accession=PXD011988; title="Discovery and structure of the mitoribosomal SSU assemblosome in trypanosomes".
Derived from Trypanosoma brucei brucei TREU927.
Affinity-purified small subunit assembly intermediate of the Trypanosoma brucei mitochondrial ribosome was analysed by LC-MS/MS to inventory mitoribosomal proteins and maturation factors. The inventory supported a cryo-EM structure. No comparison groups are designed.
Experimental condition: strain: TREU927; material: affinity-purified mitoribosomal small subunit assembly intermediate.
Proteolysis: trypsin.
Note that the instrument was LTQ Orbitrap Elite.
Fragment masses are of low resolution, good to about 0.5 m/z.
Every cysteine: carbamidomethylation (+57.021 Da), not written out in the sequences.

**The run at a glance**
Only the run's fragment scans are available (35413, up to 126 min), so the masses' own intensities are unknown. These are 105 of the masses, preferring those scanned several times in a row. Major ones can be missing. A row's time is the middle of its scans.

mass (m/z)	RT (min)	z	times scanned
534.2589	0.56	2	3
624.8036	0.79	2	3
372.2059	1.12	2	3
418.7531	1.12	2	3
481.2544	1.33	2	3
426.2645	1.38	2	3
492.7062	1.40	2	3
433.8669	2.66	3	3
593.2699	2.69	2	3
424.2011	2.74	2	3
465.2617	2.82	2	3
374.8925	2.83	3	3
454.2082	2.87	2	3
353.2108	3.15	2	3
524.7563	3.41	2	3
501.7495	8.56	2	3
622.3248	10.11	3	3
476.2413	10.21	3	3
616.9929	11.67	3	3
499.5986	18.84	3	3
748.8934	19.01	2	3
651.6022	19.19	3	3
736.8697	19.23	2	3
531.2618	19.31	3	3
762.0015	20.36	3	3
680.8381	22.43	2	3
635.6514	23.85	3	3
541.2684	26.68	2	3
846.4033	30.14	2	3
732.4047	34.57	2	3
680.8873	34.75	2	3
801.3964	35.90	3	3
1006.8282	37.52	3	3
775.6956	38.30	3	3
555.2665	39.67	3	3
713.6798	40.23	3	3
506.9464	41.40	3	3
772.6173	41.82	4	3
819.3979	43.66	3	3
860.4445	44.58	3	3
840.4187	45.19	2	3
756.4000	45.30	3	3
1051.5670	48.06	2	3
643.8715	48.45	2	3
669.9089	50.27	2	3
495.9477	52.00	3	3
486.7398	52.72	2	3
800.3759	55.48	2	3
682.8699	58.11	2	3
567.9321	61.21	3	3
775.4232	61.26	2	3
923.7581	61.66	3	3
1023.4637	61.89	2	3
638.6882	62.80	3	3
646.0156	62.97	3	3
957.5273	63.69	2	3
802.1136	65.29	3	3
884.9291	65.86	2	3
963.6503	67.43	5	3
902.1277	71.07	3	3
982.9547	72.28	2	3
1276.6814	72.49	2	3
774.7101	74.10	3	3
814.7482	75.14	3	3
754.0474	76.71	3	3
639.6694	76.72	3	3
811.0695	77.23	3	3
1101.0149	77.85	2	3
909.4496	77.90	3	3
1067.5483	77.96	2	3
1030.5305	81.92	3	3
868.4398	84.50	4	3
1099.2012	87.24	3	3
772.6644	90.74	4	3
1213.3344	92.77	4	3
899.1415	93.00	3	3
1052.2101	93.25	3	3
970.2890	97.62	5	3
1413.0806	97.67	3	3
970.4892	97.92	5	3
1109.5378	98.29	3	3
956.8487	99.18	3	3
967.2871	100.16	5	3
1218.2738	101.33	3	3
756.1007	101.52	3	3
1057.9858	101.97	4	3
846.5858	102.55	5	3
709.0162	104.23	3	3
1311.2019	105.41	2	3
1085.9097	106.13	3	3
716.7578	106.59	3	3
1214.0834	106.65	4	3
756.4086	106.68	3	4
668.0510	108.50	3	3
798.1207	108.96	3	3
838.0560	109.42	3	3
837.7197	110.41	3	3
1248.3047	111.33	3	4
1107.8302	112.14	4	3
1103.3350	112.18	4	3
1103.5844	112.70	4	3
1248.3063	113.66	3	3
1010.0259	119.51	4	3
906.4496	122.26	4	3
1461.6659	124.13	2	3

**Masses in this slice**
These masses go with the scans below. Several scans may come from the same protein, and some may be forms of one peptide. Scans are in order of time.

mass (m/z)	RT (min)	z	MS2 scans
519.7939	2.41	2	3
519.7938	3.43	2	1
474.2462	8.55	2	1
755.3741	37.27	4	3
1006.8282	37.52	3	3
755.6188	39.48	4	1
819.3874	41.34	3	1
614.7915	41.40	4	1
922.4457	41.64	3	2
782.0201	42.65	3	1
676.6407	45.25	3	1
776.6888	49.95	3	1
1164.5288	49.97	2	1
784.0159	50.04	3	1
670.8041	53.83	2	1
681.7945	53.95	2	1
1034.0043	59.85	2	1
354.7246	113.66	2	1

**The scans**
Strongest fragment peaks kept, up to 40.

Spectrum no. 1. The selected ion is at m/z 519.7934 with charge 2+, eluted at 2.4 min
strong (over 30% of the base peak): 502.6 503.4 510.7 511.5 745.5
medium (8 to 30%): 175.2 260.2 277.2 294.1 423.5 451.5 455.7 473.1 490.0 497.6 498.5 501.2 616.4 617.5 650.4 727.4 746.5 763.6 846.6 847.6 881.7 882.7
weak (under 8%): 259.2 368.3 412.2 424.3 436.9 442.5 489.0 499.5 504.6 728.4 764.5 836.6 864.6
Best match: HRELGGITR (99%)
From: Uncharacterized protein (Tb03.27F10.650, Q57WW5)
Fragment matches: 745.5 -> y7, 510.7 -> p-H2O 2+, 503.4 -> y5, 294.1 -> b2, 277.2 -> b2-NH3, 451.5 -> y8 2+, 616.4 -> y6, 175.2 -> y1, 846.6 -> b8-H2O, 727.4 -> y7-H2O, 617.5 -> y6 isotope, 650.4 -> b6, 763.6 -> b7, 847.6 -> b8-H2O isotope, 836.6 -> a8, 259.2 -> y2-NH3, 864.6 -> b8, 442.5 -> y8-H2O 2+

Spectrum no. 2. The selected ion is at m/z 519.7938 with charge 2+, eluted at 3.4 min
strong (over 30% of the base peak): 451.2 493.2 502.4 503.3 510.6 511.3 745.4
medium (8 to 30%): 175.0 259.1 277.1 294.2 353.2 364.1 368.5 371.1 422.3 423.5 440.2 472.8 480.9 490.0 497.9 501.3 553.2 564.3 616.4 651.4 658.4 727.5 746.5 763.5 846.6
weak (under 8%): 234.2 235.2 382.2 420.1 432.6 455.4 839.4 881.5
The same precursor as scan 1. Recurring here: that scan's b2, b7, y1, y5, y6, y7 and y8 2+.
Best match: HRELGGITR (99%)
From: Uncharacterized protein (Tb03.27F10.650, Q57WW5)
Fragment matches: 451.2 -> y8 2+, 510.6 -> p-H2O 2+, 503.3 -> y5, 745.4 -> y7, 616.4 -> y6, 175.0 -> y1, 294.2 -> b2, 746.5 -> y7 isotope, 259.1 -> y2-NH3, 277.1 -> b2-NH3, 763.5 -> b7, 382.2 -> b7 2+

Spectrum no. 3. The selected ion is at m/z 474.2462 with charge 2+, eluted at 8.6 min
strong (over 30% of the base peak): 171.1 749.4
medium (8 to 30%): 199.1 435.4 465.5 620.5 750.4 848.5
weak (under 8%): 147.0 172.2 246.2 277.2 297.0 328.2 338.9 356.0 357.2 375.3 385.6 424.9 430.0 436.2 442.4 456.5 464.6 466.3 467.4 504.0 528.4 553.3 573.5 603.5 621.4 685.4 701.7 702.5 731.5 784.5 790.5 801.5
Best match: VVENMEVK (99%)
From: Uncharacterized protein (Tb03.27F10.650, Q57WW5)
Fragment matches: 749.4 -> y6, 171.1 -> a2, 199.1 -> b2, 750.4 -> y6 isotope, 465.5 -> p-H2O 2+, 620.5 -> y5, 848.5 -> y7, 375.3 -> y3, 246.2 -> y2, 328.2 -> b3, 801.5 -> b7, 147.0 -> y1, 731.5 -> y6-H2O, 573.5 -> b5, 424.9 -> y7 2+, 442.4 -> b4, 621.4 -> y5 isotope

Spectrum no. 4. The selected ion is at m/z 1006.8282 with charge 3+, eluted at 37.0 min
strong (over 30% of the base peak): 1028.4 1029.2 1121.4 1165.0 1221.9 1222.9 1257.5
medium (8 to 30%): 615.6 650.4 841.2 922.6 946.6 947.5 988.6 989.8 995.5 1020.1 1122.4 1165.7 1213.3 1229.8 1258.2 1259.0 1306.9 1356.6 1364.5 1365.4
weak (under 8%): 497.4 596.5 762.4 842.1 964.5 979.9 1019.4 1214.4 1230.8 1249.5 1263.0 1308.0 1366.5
Best match: YQDVANSWPNYWQHPSVNHVVPKPR (99%)
From: Uncharacterized protein (Tb03.27F10.650, Q57WW5)
Fragment matches: 1028.4 -> y17 2+, 1221.9 -> y20 2+, 1121.4 -> y18 2+, 1257.5 -> y21 2+, 1165.0 -> y19 2+, 1365.4 -> b23-H2O 2+, 1364.5 -> y23 2+, 1229.8 -> y11, 946.6 -> y8, 615.6 -> y15 3+ or y11 2+, 922.6 -> y15 2+, 841.2 -> y14 2+, 1306.9 -> y22 2+, 1230.8 -> y11 isotope, 497.4 -> y4, 979.9 -> y16 2+, 596.5 -> y5, 964.5 -> b8

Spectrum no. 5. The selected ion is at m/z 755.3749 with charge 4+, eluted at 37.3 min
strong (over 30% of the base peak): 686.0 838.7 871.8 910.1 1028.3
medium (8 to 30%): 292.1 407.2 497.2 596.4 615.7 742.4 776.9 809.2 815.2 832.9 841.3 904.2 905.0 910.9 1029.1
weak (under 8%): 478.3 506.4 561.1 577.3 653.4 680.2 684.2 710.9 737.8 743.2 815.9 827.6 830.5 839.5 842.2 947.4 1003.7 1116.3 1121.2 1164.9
Same neutral mass as scan 4, in a different charge state and at about the same time. The peaks in common include that scan's y4, y5, y14 2+, y17 2+, y18 2+ and y19 2+.
Best match: YQDVANSWPNYWQHPSVNHVVPKPR (99%)
From: Uncharacterized protein (Tb03.27F10.650, Q57WW5)
Fragment matches: 910.1 -> y23 3+, 686.0 -> y17 3+, 838.7 -> y21 3+, 1028.3 -> y17 2+, 871.8 -> y22 3+, 815.2 -> y20 3+, 776.9 -> y19 3+, 407.2 -> b3, 615.7 -> y15 3+ or y11 2+, 841.3 -> y14 2+, 497.2 -> y4, 596.4 -> y5, 292.1 -> b2, 947.4 -> b8-NH3, 561.1 -> y14 3+, 684.2 -> y12 2+, 1164.9 -> y19 2+, 1121.2 -> y18 2+, 577.3 -> b5, 506.4 -> b4, 478.3 -> a4

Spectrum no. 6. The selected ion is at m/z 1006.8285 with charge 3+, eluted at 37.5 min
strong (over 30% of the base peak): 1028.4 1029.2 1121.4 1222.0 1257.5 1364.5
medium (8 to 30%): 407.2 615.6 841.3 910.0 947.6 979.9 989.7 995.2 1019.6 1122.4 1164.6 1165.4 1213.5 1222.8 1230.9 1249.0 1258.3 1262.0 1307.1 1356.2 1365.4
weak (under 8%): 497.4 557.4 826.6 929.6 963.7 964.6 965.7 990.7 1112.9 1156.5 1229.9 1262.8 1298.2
Same precursor as scan 4. Recurring here: scan 4's y16 2+, y17 2+, y18 2+, y19 2+, y20 2+, y21 2+, y22 2+ and y23 2+.
Best match: YQDVANSWPNYWQHPSVNHVVPKPR (90%)
From: Uncharacterized protein (Tb03.27F10.650, Q57WW5)
Fragment matches: 1028.4 -> y17 2+, 1257.5 -> y21 2+, 1121.4 -> y18 2+, 1364.5 -> y23 2+, 1222.0 -> y20 2+, 841.3 -> y14 2+, 1164.6 -> y19 2+, 615.6 -> y15 3+ or y11 2+, 407.2 -> b3, 1262.0 -> b21 2+, 979.9 -> y16 2+, 1307.1 -> y22 2+, 910.0 -> y23 3+, 964.6 -> b8, 1229.9 -> y11, 929.6 -> y8-NH3, 497.4 -> y4, 965.7 -> b8 isotope

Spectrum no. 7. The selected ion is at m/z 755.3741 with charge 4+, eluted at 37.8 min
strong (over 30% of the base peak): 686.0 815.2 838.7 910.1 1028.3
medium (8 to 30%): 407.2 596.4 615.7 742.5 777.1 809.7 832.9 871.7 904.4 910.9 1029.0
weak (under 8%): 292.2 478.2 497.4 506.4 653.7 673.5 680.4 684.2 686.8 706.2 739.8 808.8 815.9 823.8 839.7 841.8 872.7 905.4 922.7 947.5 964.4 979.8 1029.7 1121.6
Same precursor as scan 5. Shared peaks include scan 5's y5, y17 2+, y17 3+, y19 3+, y20 3+, y21 3+, y22 3+ and y23 3+.
Best match: YQDVANSWPNYWQHPSVNHVVPKPR (99%)
From: Uncharacterized protein (Tb03.27F10.650, Q57WW5)
Fragment matches: 910.1 -> y23 3+, 686.0 -> y17 3+, 838.7 -> y21 3+, 1028.3 -> y17 2+, 815.2 -> y20 3+, 615.7 -> y11 2+ or y15 3+, 871.7 -> y22 3+, 407.2 -> b3, 777.1 -> y19 3+, 596.4 -> y5, 292.2 -> b2, 497.4 -> y4, 506.4 -> b4, 947.5 -> b8-NH3, 922.7 -> y15 2+, 979.8 -> y16 2+, 964.4 -> b8

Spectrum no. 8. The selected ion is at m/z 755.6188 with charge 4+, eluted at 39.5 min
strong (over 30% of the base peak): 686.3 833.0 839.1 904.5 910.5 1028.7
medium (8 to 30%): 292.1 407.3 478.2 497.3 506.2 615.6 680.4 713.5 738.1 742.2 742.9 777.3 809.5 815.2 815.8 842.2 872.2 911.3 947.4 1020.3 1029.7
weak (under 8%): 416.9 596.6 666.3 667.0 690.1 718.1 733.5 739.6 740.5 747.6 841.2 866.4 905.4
Best match: YQDVANSWPNYWQHPSVN[Deamidated]HVVPKPR (40%) / YQDVANSWPN[Deamidated]YWQHPSVNHVVPKPR (35%) / YQDVANSWPNYWQ[Deamidated]HPSVNHVVPKPR (10%) / YQDVAN[Deamidated]SWPNYWQHPSVNHVVPKPR (5%)
Same sequence; the site is what is uncertain.
From: Uncharacterized protein (Tb03.27F10.650, Q57WW5)
Fragment matches, taking the likeliest candidate: 686.3 -> y17 3+, 839.1 -> y21 3+, 910.5 -> y23 3+, 1028.7 -> y17 2+, 815.2 -> y20 3+, 777.3 -> y19 3+, 497.3 -> y4, 292.1 -> b2, 506.2 -> b4, 615.6 -> y15 3+ or y11 2+, 478.2 -> a4, 947.4 -> b8-NH3 or y8, 739.6 -> y13-H2O 2+, 596.6 -> y5, 416.9 -> y7 2+

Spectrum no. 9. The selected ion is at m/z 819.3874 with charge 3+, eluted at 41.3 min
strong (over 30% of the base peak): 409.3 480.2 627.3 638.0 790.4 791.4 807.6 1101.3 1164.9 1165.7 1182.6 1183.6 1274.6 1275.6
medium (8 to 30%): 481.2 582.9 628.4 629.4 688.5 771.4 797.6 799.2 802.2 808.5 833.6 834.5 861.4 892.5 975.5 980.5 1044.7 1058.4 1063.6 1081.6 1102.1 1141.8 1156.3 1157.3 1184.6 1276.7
Best match: KAAASMLCFTTPDSNAYFAPHR (99%)
From: Uncharacterized protein (Tb03.27F10.650, Q57WW5)
Fragment matches: 638.0 -> y11 2+, 790.4 -> y6, 409.3 -> y3, 627.3 -> y5, 1274.6 -> y11, 480.2 -> y4, 1182.6 -> b11, 1275.6 -> y11 isotope, 1164.9 -> y21 2+, 791.4 -> y6 isotope, 1183.6 -> b11 isotope, 980.5 -> b9, 688.5 -> y12 2+, 628.4 -> y5 isotope, 892.5 -> y15 2+, 582.9 -> b11-H2O 2+, 861.4 -> y7, 1141.8 -> b21 2+, 975.5 -> y8, 1081.6 -> b10, 1063.6 -> b10-H2O, 1058.4 -> y18 2+, 481.2 -> y4 isotope

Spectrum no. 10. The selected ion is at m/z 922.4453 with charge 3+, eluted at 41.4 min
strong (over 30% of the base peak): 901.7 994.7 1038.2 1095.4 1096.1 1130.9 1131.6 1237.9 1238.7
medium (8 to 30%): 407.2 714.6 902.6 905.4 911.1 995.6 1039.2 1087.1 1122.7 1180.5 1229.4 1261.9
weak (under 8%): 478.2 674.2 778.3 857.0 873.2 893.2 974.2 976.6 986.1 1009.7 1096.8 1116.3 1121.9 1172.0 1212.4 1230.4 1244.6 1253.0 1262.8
Relative to scan 4, this peptide measures about 253.15 Da lighter. Shifted by that mass, divided by the ion's charge: that scan's y11 to 976.6 (y9 here), y14 2+ to 714.6 (y12 2+ here), y17 2+ to 901.7 (y15 2+ here), y18 2+ to 994.7 (y16 2+ here), y19 2+ to 1038.2 (y17 2+ here).
Best match: YQDVANSWPNYWQHPSVNHVVPK (99%)
From: Uncharacterized protein (Tb03.27F10.650, Q57WW5)
Fragment matches: 901.7 -> y15 2+, 1130.9 -> y19 2+, 1237.9 -> y21 2+, 1095.4 -> y18 2+, 994.7 -> y16 2+, 1038.2 -> y17 2+, 1261.9 -> b21 2+, 1180.5 -> y20 2+, 714.6 -> y12 2+, 407.2 -> b3, 674.2 -> b6-NH3, 1212.4 -> b20 2+, 478.2 -> a4, 976.6 -> y9, 778.3 -> b7

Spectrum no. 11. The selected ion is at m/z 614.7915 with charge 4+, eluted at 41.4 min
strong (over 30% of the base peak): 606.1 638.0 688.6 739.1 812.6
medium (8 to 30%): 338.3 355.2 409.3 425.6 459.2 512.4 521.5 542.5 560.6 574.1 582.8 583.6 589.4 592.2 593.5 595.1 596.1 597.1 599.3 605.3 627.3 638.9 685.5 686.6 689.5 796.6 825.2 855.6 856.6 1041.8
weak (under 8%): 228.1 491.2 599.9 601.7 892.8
The same neutral mass as scan 9, in a different charge state and at about the same time. Shared peaks include scan 9's y3, y5, y11 2+, y12 2+ and y15 2+.
Best match: KAAASMLCFTTPDSNAYFAPHR (90%)
From: Uncharacterized protein (Tb03.27F10.650, Q57WW5)
Fragment matches: 638.0 -> y11 2+, 688.6 -> y12 2+, 739.1 -> y13 2+, 812.6 -> y14 2+, 582.8 -> b11-H2O 2+, 592.2 -> b11 2+, 409.3 -> y3, 627.3 -> y5, 589.4 -> y10 2+ or y15-H2O 3+, 425.6 -> y11 3+, 491.2 -> b9 2+, 892.8 -> y15 2+

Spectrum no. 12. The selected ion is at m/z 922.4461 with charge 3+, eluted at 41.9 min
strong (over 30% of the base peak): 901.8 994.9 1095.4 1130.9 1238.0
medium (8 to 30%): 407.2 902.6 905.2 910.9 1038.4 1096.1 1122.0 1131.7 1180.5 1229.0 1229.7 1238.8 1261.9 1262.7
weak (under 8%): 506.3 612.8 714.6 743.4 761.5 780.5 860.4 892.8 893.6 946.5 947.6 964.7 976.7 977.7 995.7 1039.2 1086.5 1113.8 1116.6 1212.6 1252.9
The same precursor as scan 10. Shared peaks include scan 10's y12 2+, y15 2+, y16 2+, y17 2+, y18 2+, y19 2+, y20 2+ and y21 2+.
Best match: YQDVANSWPNYWQHPSVNHVVPK (99%)
From: Uncharacterized protein (Tb03.27F10.650, Q57WW5)
Fragment matches: 901.8 -> y15 2+, 1130.9 -> y19 2+, 1238.0 -> y21 2+, 1095.4 -> y18 2+, 994.9 -> y16 2+, 1038.4 -> y17 2+, 1261.9 -> b21 2+, 1180.5 -> y20 2+, 407.2 -> b3, 1122.0 -> y19-NH3 2+ or y19-H2O 2+, 1229.0 -> y21-H2O 2+ or y21-NH3 2+, 976.7 -> y9, 714.6 -> y12 2+, 977.7 -> y9 isotope, 946.5 -> b8-H2O, 506.3 -> b4, 1113.8 -> y10

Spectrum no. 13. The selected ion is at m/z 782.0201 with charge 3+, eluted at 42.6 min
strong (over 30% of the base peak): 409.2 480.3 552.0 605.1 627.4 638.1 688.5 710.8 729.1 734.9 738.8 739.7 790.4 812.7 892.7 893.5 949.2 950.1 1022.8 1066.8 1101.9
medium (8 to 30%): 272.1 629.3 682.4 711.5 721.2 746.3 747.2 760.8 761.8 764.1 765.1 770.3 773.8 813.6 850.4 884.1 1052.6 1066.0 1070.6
Against scan 11, the neutral mass is about 112.10 Da lighter. Recurring here: scan 11's y3, y5, y11 2+, y12 2+, y13 2+, y14 2+ and y15 2+.
Best match: AAASM[Oxidation]LCFTTPDSNAYFAPHR (99%)
From: Uncharacterized protein (Tb03.27F10.650, Q57WW5)
Fragment matches: 892.7 -> y15 2+, 638.1 -> y11 2+, 949.2 -> y16 2+, 688.5 -> y12 2+, 812.7 -> y14 2+, 734.9 -> y19 3+, 627.4 -> y5, 1022.8 -> y17 2+, 1101.9 -> y19 2+, 409.2 -> y3, 738.8 -> y13 2+, 790.4 -> y6, 480.3 -> y4, 1066.0 -> y18 2+, 721.2 -> b7, 850.4 -> b16-H2O 2+ or b8-H2O, 1070.6 -> b10

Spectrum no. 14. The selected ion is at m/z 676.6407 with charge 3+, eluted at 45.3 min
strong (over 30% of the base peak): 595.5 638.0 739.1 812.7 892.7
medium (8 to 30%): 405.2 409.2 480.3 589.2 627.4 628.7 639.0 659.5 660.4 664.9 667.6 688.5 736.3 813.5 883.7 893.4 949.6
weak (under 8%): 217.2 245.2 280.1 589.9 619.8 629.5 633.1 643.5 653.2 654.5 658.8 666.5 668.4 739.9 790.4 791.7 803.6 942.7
Compared with scan 11, the neutral mass is about 428.24 Da lighter. Shared peaks include that scan's y3, y5, y11 2+, y12 2+, y13 2+, y14 2+ and y15 2+.
Best match: MLCFTTPDSNAYFAPHR (99%)
From: Uncharacterized protein (Tb03.27F10.650, Q57WW5)
Fragment matches: 892.7 -> y15 2+, 812.7 -> y14 2+, 595.5 -> y15 3+, 739.1 -> y13 2+, 638.0 -> y11 2+, 409.2 -> y3, 688.5 -> y12 2+, 627.4 -> y5, 589.2 -> y10 2+, 405.2 -> b3, 480.3 -> y4, 736.3 -> b6-H2O, 803.6 -> y14-H2O 2+, 790.4 -> y6, 217.2 -> a2, 619.8 -> b11 2+, 653.2 -> b5, 245.2 -> b2

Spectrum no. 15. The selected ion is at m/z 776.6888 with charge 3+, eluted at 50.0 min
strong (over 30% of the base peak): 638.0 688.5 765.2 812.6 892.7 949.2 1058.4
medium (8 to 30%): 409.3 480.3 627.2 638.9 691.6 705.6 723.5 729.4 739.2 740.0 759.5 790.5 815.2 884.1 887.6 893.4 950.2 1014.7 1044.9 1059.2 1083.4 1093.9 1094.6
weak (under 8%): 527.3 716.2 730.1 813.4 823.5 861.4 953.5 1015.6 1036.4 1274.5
Relative to scan 13, this peptide measures about 15.99 Da lighter. The peaks in common include that scan's y5, y6, y11 2+, y12 2+, y13 2+, y14 2+, y15 2+ and y16 2+. Moved by the same mass, divided by the ion's charge: that scan's y17 2+ to 1014.7, y18 2+ to 1058.4, y19 2+ to 1093.9, y19 3+ to 729.4.
Best match: AAASMLCFTTPDSNAYFAPHR (99%)
From: Uncharacterized protein (Tb03.27F10.650, Q57WW5)
Fragment matches: 949.2 -> y16 2+, 892.7 -> y15 2+, 638.0 -> y11 2+, 688.5 -> y12 2+, 1058.4 -> y18 2+, 812.6 -> y14 2+, 1014.7 -> y17 2+, 739.2 -> y13 2+, 627.2 -> y5, 1093.9 -> y19 2+, 729.4 -> y19 3+, 409.3 -> y3, 480.3 -> y4, 790.5 -> y6, 1036.4 -> b10-H2O, 953.5 -> b9, 861.4 -> y7, 527.3 -> b6-H2O, 1274.5 -> y11

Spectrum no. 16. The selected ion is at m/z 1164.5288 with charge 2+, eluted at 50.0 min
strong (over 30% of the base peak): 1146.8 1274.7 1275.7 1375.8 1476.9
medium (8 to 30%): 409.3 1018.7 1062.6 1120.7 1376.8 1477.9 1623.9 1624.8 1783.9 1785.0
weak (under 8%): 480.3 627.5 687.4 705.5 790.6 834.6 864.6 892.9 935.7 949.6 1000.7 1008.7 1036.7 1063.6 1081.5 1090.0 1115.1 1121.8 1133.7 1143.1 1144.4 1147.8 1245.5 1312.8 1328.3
The same neutral mass as scan 15, at another charge and at about the same time. Shared peaks include that scan's y3, y4, y5, y6 and y11.
Best match: AAASMLCFTTPDSNAYFAPHR (99%)
From: Uncharacterized protein (Tb03.27F10.650, Q57WW5)
Fragment matches: 1274.7 -> y11, 1275.7 -> y11 isotope, 1476.9 -> y13, 1375.8 -> y12, 1062.6 -> y9, 1623.9 -> y14, 1477.9 -> y13 isotope, 1376.8 -> y12 isotope, 1783.9 -> y15, 1624.8 -> y14 isotope, 409.3 -> y3, 1785.0 -> y15 isotope, 790.6 -> y6, 480.3 -> y4, 1063.6 -> y9 isotope, 1036.7 -> b10-H2O, 627.5 -> y5, 834.6 -> b8-H2O, 1133.7 -> b11-H2O, 935.7 -> b9-H2O, 687.4 -> b7-H2O, 705.5 -> b7

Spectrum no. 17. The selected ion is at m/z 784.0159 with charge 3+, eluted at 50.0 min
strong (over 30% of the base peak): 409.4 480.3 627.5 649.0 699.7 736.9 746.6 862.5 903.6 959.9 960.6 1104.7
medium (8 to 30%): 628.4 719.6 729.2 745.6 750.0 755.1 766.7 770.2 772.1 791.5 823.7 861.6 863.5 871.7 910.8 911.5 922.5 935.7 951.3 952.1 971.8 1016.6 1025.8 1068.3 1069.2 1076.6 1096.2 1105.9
Relative to scan 15, this peptide measures about 21.98 Da heavier. Shared peaks include scan 15's y3, y4, y5 and y7. Moved by the same mass, divided by the ion's charge: scan 15's y11 2+ to 649.0, y12 2+ to 699.7, y13 2+ to 750.0, y14 2+ to 823.7, y15 2+ to 903.6.
Best match: AAASMLCFTTPDSNAYFAPHR + a sodium ion in place of a proton (+21.982 Da) (site open) (90%)
From: Uncharacterized protein (Tb03.27F10.650, Q57WW5)
Fragment matches: 903.6 -> y15 2+, 627.5 -> y5, 1104.7 -> y19 2+, 959.9 -> y16 2+, 862.5 -> b16 2+, 409.4 -> y3, 649.0 -> y11 2+, 480.3 -> y4, 699.7 -> y12 2+, 1069.2 -> y18 2+, 1025.8 -> y17 2+, 823.7 -> y14 2+, 772.1 -> b15-H2O 2+, 971.8 -> b18 2+, 628.4 -> y5 isotope, 750.0 -> y13 2+, 745.6 -> b14 2+, 861.6 -> y7

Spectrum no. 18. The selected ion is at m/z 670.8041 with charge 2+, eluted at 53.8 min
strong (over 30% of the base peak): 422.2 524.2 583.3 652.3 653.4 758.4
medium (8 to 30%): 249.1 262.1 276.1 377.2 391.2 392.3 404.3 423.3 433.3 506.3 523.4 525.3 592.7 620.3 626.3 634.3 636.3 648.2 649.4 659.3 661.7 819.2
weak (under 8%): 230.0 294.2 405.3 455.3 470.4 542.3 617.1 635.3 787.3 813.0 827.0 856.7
Best match: VEDPFAVQASDY (90%)
From: Uncharacterized protein (Tb03.27F10.650, Q57WW5)
Fragment matches: 758.4 -> b7, 583.3 -> y5, 661.7 -> p-H2O 2+, 659.3 -> b6, 455.3 -> y4

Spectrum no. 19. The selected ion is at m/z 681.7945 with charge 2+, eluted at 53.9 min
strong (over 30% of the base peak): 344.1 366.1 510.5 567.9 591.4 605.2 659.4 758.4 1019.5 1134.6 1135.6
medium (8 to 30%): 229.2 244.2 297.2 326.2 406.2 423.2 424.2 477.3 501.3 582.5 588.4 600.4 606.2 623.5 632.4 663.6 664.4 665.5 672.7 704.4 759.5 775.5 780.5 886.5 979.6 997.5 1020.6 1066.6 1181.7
Best match: no reliable match

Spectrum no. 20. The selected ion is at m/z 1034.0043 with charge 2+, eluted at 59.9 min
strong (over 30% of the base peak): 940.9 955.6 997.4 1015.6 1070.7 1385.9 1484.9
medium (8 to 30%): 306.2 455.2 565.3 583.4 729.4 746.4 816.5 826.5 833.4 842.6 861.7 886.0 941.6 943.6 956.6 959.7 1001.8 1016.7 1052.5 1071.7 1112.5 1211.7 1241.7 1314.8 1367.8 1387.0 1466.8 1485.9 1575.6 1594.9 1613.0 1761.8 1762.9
Relative to scan 18, the neutral mass is about 726.40 Da heavier. Shared peaks include scan 18's y4 and y5. Moved by the same mass: that scan's b6 to 1385.9 (b13 here), b7 to 1484.9 (b14 here).
Best match: ELGGITRVEDPFAVQASDY (99%)
From: Uncharacterized protein (Tb03.27F10.650, Q57WW5)
Fragment matches: 1484.9 -> b14, 1070.7 -> b10, 997.4 -> y9, 955.6 -> b9, 1385.9 -> b13, 583.4 -> y5, 1485.9 -> b14 isotope, 842.6 -> b16 2+, 1112.5 -> y10, 1314.8 -> b12, 943.6 -> b18 2+, 1071.7 -> b10 isotope, 565.3 -> y5-H2O, 1613.0 -> b15, 886.0 -> b17 2+, 1466.8 -> b14-H2O, 956.6 -> b9 isotope, 826.5 -> b8, 1387.0 -> b13 isotope, 1367.8 -> b13-H2O, 1594.9 -> b15-H2O, 1241.7 -> y11, 455.2 -> y4

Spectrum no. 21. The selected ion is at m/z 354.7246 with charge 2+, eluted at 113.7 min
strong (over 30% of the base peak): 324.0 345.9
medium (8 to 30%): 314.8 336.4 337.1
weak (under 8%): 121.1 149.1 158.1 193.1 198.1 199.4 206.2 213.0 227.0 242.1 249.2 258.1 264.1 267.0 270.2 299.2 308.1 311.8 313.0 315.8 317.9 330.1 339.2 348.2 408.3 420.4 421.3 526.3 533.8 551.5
Best match: no peptide assigned

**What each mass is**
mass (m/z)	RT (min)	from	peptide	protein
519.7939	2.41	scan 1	HRELGGITR	Tb03.27F10.650
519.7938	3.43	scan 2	HRELGGITR	Tb03.27F10.650
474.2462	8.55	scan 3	VVENMEVK	Tb03.27F10.650
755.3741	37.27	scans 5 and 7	YQDVANSWPNYWQHPSVNHVVPKPR	Tb03.27F10.650
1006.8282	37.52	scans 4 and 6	YQDVANSWPNYWQHPSVNHVVPKPR	Tb03.27F10.650
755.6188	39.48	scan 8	YQDVANSWPNYWQHPSVN[Deamidated]HVVPKPR (site uncertain)	Tb03.27F10.650
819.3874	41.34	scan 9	KAAASMLCFTTPDSNAYFAPHR	Tb03.27F10.650
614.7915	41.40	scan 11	KAAASMLCFTTPDSNAYFAPHR	Tb03.27F10.650
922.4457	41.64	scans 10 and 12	YQDVANSWPNYWQHPSVNHVVPK	Tb03.27F10.650
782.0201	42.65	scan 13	AAASM[Oxidation]LCFTTPDSNAYFAPHR	Tb03.27F10.650
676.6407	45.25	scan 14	MLCFTTPDSNAYFAPHR	Tb03.27F10.650
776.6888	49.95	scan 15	AAASMLCFTTPDSNAYFAPHR	Tb03.27F10.650
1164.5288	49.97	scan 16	AAASMLCFTTPDSNAYFAPHR	Tb03.27F10.650
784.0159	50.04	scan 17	AAASMLCFTTPDSNAYFAPHR + a sodium ion in place of a proton (+21.982 Da) (site open)	Tb03.27F10.650
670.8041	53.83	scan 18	VEDPFAVQASDY	Tb03.27F10.650
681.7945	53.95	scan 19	not assigned	-
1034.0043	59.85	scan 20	ELGGITRVEDPFAVQASDY	Tb03.27F10.650
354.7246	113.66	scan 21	not assigned	-

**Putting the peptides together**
- Scans 1, 2, 3, 4, 5, 6, 7, 8, 9, 10, 11, 12, 13, 14, 15, 16, 17, 18 and 20: 9 peptides of Uncharacterized protein (Tb03.27F10.650, Q57WW5). These scans cover residues 107-114, 118-164 and 168-188 of its 188 residues.